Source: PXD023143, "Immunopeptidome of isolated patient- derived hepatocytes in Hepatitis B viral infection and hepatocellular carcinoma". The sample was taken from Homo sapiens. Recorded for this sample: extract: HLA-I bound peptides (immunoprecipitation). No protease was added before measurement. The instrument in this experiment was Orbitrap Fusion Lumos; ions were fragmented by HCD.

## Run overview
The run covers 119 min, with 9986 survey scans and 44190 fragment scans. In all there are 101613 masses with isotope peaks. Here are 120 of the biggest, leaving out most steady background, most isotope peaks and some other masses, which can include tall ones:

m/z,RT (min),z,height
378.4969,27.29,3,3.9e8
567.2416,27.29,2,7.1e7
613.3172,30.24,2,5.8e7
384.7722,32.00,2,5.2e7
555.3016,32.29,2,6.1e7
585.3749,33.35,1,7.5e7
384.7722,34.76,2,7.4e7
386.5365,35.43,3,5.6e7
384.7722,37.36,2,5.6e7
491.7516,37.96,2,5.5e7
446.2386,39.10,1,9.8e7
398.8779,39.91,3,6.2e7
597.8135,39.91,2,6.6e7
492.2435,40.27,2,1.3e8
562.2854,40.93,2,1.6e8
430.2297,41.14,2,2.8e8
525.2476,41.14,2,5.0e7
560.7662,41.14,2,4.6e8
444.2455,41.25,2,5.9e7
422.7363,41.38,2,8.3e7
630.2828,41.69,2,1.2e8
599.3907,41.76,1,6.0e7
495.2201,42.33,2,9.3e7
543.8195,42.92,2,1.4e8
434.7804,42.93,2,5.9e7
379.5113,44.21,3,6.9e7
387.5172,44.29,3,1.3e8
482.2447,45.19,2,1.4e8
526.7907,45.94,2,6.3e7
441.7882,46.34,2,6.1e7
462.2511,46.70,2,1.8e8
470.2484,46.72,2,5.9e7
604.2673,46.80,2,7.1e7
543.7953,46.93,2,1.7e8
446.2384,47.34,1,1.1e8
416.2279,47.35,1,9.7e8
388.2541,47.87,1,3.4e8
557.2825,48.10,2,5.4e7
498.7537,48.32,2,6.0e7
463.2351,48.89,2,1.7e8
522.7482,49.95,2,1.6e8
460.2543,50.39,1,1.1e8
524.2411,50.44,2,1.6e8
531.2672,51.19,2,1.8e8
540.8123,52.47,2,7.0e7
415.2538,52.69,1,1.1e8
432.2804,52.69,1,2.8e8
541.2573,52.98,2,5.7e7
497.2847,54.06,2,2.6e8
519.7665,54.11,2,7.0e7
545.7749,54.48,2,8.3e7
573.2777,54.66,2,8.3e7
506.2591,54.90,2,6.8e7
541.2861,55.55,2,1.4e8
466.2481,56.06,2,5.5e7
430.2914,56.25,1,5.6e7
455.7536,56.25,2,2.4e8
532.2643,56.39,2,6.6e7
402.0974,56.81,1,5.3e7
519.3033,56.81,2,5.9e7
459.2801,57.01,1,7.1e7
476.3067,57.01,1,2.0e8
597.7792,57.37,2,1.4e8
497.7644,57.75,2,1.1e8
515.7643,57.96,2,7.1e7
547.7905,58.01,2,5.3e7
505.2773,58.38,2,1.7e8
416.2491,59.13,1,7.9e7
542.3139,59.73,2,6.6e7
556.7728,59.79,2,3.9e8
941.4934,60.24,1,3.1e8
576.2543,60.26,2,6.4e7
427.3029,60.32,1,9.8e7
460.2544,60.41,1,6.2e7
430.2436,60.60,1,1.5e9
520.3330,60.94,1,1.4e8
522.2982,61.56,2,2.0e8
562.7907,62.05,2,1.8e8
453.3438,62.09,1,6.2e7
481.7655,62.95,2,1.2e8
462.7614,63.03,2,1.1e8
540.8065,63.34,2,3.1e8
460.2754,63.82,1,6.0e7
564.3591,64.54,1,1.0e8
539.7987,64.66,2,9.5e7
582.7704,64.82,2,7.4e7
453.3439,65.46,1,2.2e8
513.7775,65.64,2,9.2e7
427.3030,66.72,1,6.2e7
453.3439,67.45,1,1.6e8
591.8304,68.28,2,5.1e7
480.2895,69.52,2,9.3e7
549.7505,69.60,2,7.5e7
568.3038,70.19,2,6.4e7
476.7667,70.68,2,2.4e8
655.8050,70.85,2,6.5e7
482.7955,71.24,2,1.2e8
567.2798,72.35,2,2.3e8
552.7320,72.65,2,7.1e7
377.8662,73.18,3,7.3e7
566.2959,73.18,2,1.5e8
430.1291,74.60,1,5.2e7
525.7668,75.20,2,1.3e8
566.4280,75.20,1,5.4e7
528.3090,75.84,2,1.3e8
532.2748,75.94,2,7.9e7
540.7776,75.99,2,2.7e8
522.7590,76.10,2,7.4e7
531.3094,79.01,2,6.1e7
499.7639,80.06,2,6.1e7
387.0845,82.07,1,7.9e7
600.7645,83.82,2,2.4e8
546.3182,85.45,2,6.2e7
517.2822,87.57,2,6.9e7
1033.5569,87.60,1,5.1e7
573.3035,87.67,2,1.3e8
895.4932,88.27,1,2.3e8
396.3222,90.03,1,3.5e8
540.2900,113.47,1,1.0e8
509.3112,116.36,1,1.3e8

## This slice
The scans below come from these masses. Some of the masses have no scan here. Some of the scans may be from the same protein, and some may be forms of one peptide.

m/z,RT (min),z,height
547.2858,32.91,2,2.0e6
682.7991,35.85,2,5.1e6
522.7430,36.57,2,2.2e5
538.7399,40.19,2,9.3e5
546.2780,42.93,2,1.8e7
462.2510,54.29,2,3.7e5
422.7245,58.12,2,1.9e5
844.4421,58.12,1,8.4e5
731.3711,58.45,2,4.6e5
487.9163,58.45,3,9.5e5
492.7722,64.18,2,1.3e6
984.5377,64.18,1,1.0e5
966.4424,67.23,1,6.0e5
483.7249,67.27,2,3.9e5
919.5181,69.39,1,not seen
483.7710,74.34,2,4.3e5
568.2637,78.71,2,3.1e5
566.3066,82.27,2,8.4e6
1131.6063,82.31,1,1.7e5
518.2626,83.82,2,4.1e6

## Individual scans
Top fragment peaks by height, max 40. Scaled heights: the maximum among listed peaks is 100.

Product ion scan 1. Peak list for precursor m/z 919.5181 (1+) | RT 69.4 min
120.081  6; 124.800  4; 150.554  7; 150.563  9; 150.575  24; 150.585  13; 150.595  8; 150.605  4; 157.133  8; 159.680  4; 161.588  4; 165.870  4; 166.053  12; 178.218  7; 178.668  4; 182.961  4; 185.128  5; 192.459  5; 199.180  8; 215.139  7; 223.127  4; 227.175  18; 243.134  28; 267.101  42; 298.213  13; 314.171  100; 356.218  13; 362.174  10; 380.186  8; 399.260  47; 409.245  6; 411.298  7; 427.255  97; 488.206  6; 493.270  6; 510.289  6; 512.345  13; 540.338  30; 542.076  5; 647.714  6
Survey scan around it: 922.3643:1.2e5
Peptide: IEAIIITM[Oxidation]
Chance of being right: 99%
From: Conserved oligomeric Golgi complex subunit 5 (COG5, Q9UP83)
Fragment matches: int. AI-CO 157.133, y1 166.053, int. AI 185.128, int. II-CO 199.180, a2 215.139, int. II 227.175, b2 243.134, y2 267.101, int. AII 298.213, b3 314.171, y3-H2O 362.174, y3 380.186, a4 399.260, b4-H2O 409.245, int. AIII 411.298, b4 427.255, y4 493.270, a5 512.345, b5 540.338

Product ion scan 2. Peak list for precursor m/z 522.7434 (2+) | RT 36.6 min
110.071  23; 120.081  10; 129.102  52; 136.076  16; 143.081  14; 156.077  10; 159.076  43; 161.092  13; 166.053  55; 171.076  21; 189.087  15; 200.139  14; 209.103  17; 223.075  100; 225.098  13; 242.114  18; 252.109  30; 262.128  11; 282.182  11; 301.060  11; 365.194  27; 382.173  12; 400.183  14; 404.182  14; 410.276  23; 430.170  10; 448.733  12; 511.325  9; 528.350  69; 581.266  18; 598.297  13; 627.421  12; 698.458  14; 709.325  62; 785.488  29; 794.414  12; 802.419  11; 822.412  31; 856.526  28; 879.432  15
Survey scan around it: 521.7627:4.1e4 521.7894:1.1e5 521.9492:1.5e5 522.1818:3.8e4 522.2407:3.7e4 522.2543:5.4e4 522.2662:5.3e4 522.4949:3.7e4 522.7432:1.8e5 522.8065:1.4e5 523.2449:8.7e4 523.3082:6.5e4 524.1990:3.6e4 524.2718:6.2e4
Peptide: NHITDQIGM[Oxidation]
Chance of being right: 99%
From: Aspartate aminotransferase, cytoplasmic (GOT1, P17174)
Fragment matches: Imm-H 110.071, y2-CH4SO 159.076, y1 166.053, y2 223.075, b2 252.109, b3 365.194, b5 581.266, b6 709.325, a7 794.414, b7 822.412, b8 879.432

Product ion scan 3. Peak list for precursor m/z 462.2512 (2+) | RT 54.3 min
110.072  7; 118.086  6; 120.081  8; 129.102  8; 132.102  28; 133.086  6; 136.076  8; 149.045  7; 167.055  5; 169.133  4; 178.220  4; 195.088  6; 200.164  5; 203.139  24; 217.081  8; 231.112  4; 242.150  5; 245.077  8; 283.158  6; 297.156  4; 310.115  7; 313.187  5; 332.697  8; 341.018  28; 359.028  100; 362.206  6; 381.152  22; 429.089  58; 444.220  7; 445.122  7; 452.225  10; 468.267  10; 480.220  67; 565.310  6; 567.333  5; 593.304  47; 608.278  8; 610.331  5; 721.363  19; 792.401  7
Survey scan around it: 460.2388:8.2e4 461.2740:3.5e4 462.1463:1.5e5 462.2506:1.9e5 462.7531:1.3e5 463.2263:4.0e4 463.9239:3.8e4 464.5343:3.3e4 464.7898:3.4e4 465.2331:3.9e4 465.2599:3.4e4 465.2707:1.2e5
Peptide: GHDAVIQAL
Chance of being right: 99%
From: Calmodulin-regulated spectrin-associated protein 2 (CAMSAP2, Q08AD1)
Fragment matches: Imm-H 110.072, y1 132.102, b2 195.088, y2 203.139, int. IQ 242.150, b6++ 297.156, b3 310.115, y3-H2O 313.187, b4 381.152, a5 452.225, b5 480.220, a6 565.310, b6 593.304, b7 721.363, b8 792.401

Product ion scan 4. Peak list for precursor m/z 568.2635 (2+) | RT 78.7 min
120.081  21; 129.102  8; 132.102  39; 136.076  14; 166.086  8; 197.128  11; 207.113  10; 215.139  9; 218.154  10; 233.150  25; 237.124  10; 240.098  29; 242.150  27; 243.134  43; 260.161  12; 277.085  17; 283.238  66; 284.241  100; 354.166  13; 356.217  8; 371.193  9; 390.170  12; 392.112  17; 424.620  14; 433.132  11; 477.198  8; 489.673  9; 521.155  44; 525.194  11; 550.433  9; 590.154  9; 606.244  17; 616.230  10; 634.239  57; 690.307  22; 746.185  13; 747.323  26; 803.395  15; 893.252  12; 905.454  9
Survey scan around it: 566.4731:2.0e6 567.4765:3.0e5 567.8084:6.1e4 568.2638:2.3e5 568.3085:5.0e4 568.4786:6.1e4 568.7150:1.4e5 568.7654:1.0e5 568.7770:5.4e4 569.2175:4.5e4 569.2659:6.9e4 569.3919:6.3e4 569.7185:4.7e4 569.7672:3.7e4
Peptide: DEM[Oxidation]ELLEQL
Chance of being right: 99%
From: Leucine carboxyl methyltransferase 1 (LCMT1, Q9UIC8)
Fragment matches: y1 132.102, y2-H2O 242.150, y2-NH3 243.134, y2 260.161, int. ELL 356.217, y3-H2O 371.193, int. M[Oxidation]EL 390.170, b3 392.112, b4 521.155, a5 606.244, b5-H2O 616.230, b5 634.239, b6 747.323

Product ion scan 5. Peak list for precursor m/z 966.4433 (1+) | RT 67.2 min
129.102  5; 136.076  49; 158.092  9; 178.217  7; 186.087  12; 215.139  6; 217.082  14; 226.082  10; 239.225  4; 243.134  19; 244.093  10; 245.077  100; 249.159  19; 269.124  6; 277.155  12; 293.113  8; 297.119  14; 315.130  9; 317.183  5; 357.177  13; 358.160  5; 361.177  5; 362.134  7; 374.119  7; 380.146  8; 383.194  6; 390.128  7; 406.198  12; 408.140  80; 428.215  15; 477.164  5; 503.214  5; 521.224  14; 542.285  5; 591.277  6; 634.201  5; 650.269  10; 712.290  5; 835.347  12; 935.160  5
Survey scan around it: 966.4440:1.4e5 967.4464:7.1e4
Peptide: DEYLENAL
Chance of being right: 99%
From: Guanylate-binding protein 4 (GBP4, Q96PP9) (or a close relative)
Fragment matches: Imm-Y 136.076, int. NA-CO 158.092, int. NA 186.087, int. LE-CO 215.139, a2 217.082, int. EN-H2O 226.082, int. LE 243.134, int. EN 244.093, b2 245.077, int. YL-CO 249.159, int. YL 277.155, int. EY 293.113, int. ENA-H2O 297.119, int. ENA 315.130, y3 317.183, int. LEN 357.177, a3 380.146, int. EYL 406.198, b3 408.140, y4-H2O 428.215, b4-H2O 503.214, b4 521.224, y5-NH3 542.285, b5 650.269, b7 835.347

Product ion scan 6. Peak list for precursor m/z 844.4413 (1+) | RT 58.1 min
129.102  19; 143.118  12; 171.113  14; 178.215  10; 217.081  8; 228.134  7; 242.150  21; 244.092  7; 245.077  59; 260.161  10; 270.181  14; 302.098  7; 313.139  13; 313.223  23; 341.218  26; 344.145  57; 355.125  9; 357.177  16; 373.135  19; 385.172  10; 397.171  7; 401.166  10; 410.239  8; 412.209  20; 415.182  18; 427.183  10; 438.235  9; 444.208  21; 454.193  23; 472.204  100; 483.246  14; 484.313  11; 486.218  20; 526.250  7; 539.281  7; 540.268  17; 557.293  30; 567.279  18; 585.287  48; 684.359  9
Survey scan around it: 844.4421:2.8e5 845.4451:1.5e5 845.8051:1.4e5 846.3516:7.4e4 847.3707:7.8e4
Peptide: DEVAGIVAA
Chance of being right: 95%
From: Cytosolic acyl coenzyme A thioester hydrolase (ACOT7, O00154)
Fragment matches: int. VA-CO 143.118, int. VA 171.113, a2 217.081, int. VAG 228.134, y3-H2O 242.150, b2 245.077, y3 260.161, int. GIV 270.181, int. VAGI 341.218, b3 344.145, int. EVAG 357.177, b4-H2O 397.171, b4 415.182, a5 444.208, b5-H2O 454.193, b5 472.204, a6 557.293, b6-H2O 567.279, b6 585.287, b7 684.359

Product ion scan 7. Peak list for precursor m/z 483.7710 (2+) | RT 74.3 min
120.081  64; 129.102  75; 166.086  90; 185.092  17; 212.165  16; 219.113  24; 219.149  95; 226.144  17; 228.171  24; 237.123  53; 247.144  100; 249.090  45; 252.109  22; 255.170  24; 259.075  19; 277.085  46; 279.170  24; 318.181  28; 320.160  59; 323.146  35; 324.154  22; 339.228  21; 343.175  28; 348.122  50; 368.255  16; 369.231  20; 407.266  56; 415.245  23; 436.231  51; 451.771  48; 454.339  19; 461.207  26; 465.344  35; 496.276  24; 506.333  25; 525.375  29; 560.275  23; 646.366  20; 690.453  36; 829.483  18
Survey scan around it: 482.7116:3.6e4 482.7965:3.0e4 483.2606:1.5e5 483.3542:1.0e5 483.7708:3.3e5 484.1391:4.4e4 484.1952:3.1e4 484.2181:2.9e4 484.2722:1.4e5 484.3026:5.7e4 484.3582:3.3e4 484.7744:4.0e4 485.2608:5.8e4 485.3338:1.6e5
Peptide: M[Oxidation]EALVKLF
Chance of being right: 99%
From: Diacylglycerol O-acyltransferase 2 (DGAT2, Q96PD7)
Fragment matches: Imm-F 120.081, y1 166.086, a2 249.090, b2-H2O 259.075, b2 277.085, y2 279.170, b3 348.122, y3 407.266, precursor-CH4SO++ 451.771, int. LVKL 454.339, b4 461.207, b5-CH4SO 496.276, y4 506.333, b5 560.275, y6 690.453

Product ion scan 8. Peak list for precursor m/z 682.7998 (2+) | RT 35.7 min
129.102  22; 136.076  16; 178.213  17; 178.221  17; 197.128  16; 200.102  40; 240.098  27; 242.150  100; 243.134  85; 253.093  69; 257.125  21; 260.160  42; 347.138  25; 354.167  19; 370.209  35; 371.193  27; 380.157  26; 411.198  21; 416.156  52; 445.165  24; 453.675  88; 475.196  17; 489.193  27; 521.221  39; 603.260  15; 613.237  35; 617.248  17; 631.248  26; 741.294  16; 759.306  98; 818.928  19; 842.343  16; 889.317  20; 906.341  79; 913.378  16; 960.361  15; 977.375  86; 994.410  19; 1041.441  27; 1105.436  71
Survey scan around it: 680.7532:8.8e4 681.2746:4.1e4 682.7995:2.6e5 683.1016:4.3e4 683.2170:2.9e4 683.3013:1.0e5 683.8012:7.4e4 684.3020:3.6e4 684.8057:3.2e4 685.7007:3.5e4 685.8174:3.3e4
Peptide: DHYSQQM[Oxidation]AQQL
Chance of being right: 99%
From: Guanylate-binding protein 4 (GBP4, Q96PP9)
Fragment matches: Imm-Y 136.076, int. AQ 200.102, y2-H2O 242.150, y2-NH3 243.134, b2 253.093, int. QQ 257.125, y2 260.160, int. QM[Oxidation]A 347.138, y3-H2O 370.209, y3-NH3 371.193, b6++ 380.157, b3 416.156, b7-NH3++ 445.165, b7++ 453.675, int. QQM[Oxidation]A 475.196, b8++ 489.193, b5-H2O 613.237, b10++ 617.248, b5 631.248, b6-H2O 741.294, b6 759.306, b7-CH4SO 842.343, b7-NH3 889.317, b7 906.341, b8-CH4SO 913.378, b8 977.375, b9-CH4SO 1041.441, b9 1105.436

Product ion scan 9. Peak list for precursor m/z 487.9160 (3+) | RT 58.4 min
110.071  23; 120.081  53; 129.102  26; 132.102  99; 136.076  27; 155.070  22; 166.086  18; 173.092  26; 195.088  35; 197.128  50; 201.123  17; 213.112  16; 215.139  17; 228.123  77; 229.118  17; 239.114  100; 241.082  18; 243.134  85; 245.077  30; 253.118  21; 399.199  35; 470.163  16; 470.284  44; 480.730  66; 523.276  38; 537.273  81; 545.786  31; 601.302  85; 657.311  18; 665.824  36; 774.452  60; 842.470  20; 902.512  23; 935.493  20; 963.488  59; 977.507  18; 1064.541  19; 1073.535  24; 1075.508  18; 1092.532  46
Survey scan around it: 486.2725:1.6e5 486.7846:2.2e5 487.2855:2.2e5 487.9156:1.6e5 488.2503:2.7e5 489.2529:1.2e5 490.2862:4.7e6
Peptide: THDSSIRYLQEI
Chance of being right: 99%
From: Fibrinogen gamma chain (FGG, P02679)
Fragment matches: Imm-H 110.071, y1 132.102, Imm-Y 136.076, int. SI 201.123, b2 239.114, y2-H2O 243.134, b7++ 399.199, b8++ 480.730, b9++ 537.273, b10++ 601.302, b11-NH3++ 657.311, b11++ 665.824, b9 1073.535

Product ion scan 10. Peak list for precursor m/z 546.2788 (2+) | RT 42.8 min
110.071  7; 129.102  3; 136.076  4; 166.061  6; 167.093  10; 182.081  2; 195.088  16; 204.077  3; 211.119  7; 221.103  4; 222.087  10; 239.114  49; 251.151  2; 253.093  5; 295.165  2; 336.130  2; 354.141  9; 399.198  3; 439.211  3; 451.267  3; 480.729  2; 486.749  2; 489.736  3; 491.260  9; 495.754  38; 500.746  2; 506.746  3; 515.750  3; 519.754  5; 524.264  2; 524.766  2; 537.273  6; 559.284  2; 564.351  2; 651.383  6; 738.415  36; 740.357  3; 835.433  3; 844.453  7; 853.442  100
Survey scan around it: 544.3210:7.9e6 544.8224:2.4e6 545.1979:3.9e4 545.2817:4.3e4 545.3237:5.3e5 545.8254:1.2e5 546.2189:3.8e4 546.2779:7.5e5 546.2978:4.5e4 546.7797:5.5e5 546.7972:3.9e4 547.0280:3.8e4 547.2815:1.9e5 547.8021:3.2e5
Against scan 9, this peptide measures about 370.18 Da lighter. Shared peaks include that scan's b2, b7++ and b8++.
Peptide: THDSSIRYL
Chance of being right: 99%
From: Fibrinogen gamma chain (FGG, P02679)
Fragment matches: Imm-H 110.071, Imm-Y 136.076, a2 211.119, b2-H2O 221.103, b2 239.114, int. HD 253.093, y2 295.165, b3-H2O 336.130, b3 354.141, b7++ 399.198, y3 451.267, b8++ 480.729, y8-H2O++ 486.749, y8++ 495.754, precursor-H2O++ 537.273, y4 564.351, y5 651.383, y6 738.415, y7-H2O 835.433, y7 853.442

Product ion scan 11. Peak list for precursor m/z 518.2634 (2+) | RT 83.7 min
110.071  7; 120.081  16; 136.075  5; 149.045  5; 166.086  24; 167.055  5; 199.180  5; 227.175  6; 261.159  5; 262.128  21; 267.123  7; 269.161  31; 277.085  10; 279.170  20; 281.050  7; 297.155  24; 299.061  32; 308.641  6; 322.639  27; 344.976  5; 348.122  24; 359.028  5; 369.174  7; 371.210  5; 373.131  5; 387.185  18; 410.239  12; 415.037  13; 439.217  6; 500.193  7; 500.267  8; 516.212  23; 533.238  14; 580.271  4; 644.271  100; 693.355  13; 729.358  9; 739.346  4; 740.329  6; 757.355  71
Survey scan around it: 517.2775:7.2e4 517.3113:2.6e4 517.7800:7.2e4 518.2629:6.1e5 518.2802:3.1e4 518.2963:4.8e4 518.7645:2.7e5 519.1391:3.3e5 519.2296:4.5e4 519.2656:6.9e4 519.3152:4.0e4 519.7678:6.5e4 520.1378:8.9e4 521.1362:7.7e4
Peptide: M[Oxidation]EAPAQLLF
Chance of being right: 85%
Not ruled out: M[Oxidation]EAPAAGLFL [15%]
The evidence is split between these peptides.
From: Immunoglobulin kappa variable 3D-11 (IGKV3D-11, A0A0A0MRZ8) (or a close relative)
Fragment matches, taking the likeliest candidate: Imm-F 120.081, y1 166.086, int. LL-CO 199.180, int. LL 227.175, y2-H2O 261.159, b2 277.085, y2 279.170, int. PAQ 297.155, b3 348.122, int. EAPA 369.174, int. PAQL 410.239, b5 516.212, b6-CH4SO 580.271, b6 644.271, b7-CH4SO 693.355, a7 729.358, b7-H2O 739.346, b7-NH3 740.329, b7 757.355

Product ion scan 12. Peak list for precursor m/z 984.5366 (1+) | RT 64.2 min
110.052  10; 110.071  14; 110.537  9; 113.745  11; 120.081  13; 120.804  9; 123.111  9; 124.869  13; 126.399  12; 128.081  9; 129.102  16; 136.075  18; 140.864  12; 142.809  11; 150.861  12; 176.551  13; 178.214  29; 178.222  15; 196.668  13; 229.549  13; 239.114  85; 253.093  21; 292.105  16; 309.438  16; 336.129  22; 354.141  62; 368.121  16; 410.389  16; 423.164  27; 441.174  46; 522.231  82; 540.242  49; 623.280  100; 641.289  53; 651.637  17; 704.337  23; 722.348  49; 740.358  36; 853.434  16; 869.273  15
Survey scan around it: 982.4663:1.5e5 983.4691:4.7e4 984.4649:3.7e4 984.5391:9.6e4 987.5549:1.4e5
Peptide: THDSVTVLL
Chance of being right: 99%
From: Uridine diphosphate glucose pyrophosphatase NUDT14 (NUDT14, O95848)
Fragment matches: Imm-H 110.071, b2 239.114, int. HD 253.093, b3 354.141, b4-H2O 423.164, b4 441.174, b5-H2O 522.231, b5 540.242, b6-H2O 623.280, b6 641.289, b7-H2O 722.348, b7 740.358, b8 853.434

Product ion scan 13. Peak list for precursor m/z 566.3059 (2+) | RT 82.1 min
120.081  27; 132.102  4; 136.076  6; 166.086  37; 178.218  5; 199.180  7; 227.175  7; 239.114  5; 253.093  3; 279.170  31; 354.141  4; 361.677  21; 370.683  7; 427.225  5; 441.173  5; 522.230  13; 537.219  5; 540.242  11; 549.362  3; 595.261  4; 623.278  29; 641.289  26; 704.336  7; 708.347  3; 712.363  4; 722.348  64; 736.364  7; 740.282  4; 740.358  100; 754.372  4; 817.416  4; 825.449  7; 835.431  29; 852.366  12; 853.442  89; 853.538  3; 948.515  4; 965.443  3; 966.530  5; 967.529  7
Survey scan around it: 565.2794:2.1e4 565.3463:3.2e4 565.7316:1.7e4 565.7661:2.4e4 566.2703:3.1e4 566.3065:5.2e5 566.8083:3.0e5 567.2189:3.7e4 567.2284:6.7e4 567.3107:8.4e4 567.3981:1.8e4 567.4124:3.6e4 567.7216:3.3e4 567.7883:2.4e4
Compared with scan 12, this peptide measures about 147.07 Da heavier. Shared peaks include that scan's b2, b3, b4, b5, b6, b7 and b8.
Peptide: THDSVTVLLF
Chance of being right: 99%
From: Uridine diphosphate glucose pyrophosphatase NUDT14 (NUDT14, O95848)
Fragment matches: Imm-F 120.081, y1 166.086, int. LL-CO 199.180, int. LL 227.175, b2 239.114, int. HD 253.093, y2 279.170, b3 354.141, b7-H2O++ 361.677, b7++ 370.683, b8++ 427.225, b4 441.173, b5-H2O 522.230, b5 540.242, b6-H2O 623.278, b6 641.289, a7 712.363, b7-H2O 722.348, b7 740.358, a8 825.449, b8-H2O 835.431, b8 853.442, b9-H2O 948.515, b9 966.530

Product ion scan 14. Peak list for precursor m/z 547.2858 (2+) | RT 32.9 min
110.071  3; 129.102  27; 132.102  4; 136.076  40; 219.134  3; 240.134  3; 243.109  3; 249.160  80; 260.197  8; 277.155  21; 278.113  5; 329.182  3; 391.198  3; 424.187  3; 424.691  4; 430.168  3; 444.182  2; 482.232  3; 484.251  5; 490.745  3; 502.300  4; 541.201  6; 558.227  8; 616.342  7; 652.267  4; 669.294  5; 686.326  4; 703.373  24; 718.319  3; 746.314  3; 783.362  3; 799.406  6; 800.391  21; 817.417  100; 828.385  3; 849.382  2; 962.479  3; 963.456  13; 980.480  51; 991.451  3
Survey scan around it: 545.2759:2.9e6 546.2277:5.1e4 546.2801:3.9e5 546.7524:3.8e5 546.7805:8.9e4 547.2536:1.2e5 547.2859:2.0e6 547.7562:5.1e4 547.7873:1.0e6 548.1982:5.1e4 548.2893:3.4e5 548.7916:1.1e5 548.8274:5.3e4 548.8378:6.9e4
Peptide: IYNSNNQKI
Chance of being right: 99%
From: Fibrinogen gamma chain (FGG, P02679)
Fragment matches: y1 132.102, Imm-Y 136.076, int. NQ 243.109, a2 249.160, y2 260.197, b2 277.155, int. YN 278.113, b3 391.198, int. NSNN 430.168, int. SNNQ 444.182, y8-NH3++ 482.232, y8++ 490.745, y4 502.300, y5 616.342, y6 703.373, y7-H2O 799.406, y7-NH3 800.391, y7 817.417, b8 962.479, y8-NH3 963.456, y8 980.480

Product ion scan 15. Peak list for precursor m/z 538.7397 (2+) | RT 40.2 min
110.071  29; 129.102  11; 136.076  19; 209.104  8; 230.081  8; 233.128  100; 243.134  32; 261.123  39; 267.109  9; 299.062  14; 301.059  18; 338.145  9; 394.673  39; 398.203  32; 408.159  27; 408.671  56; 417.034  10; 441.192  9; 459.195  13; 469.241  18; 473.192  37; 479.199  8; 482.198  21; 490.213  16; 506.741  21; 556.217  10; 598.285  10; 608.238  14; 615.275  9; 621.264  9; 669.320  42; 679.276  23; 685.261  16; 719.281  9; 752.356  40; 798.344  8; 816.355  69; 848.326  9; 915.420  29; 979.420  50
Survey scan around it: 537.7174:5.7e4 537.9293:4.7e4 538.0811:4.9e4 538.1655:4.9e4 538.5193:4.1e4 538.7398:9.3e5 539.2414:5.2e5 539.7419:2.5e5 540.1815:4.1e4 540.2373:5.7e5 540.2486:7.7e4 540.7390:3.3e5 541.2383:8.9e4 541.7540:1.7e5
Peptide: PYM[Oxidation]AEAHEL
Chance of being right: 99%
From: Apolipoprotein A-V (APOA5, Q6Q788)
Fragment matches: Imm-H 110.071, Imm-Y 136.076, int. AH 209.104, a2 233.128, y2-H2O 243.134, b2 261.123, int. HE 267.109, int. EAH 338.145, y3 398.203, b3 408.159, b7++ 408.671, y4 469.241, b8++ 473.192, b4 479.199, y8++ 490.213, precursor-CH4SO++ 506.741, y5 598.285, b5 608.238, b6-CH4SO 615.275, y6 669.320, b6 679.276, y7-CH4SO 752.356, y7-H2O 798.344, y7 816.355, y8-CH4SO 915.420, y8 979.420

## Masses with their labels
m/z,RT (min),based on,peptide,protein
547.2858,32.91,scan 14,IYNSNNQKI,FGG
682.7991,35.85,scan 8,DHYSQQM[Oxidation]AQQL,GBP4
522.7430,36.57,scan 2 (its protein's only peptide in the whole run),NHITDQIGM[Oxidation],GOT1 (rests on one peptide)
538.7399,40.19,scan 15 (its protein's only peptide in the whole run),PYM[Oxidation]AEAHEL,APOA5 (rests on one peptide)
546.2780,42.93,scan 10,THDSSIRYL,FGG
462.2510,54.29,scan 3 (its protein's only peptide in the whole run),GHDAVIQAL,CAMSAP2 (rests on one peptide)
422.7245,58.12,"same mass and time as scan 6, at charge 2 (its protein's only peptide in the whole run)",DEVAGIVAA,ACOT7 (rests on one peptide)
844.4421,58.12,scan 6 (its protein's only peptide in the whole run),DEVAGIVAA,ACOT7 (rests on one peptide)
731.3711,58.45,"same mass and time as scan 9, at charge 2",THDSSIRYLQEI,FGG
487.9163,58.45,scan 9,THDSSIRYLQEI,FGG
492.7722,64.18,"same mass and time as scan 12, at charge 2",THDSVTVLL,NUDT14
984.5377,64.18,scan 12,THDSVTVLL,NUDT14
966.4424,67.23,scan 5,DEYLENAL,GBP4 (or a close relative)
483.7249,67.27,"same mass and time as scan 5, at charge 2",DEYLENAL,GBP4 (or a close relative)
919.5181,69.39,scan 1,IEAIIITM[Oxidation],COG5
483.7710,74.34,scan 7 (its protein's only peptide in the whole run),M[Oxidation]EALVKLF,DGAT2 (rests on one peptide)
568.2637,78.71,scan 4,DEM[Oxidation]ELLEQL,LCMT1
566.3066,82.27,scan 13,THDSVTVLLF,NUDT14
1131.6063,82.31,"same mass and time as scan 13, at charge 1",THDSVTVLLF,NUDT14
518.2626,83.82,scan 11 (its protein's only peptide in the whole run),M[Oxidation]EAPAQLLF,IGKV3D-11 (or a close relative) (rests on one peptide)

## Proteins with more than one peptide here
- Scans 5 and 8: 2 peptides of Guanylate-binding protein 4 (GBP4, Q96PP9). These scans cover residues 212-219 and 347-357 of its 640 residues. 1 of the peptides could also come from a close relative.
- Scans 9, 10 and 14: 3 peptides of Fibrinogen gamma chain (FGG, P02679). These scans cover residues 128-147 of its 453 residues.
- Scans 12 and 13: 2 peptides of Uridine diphosphate glucose pyrophosphatase NUDT14 (NUDT14, O95848). These scans cover residues 39-48 of its 222 residues.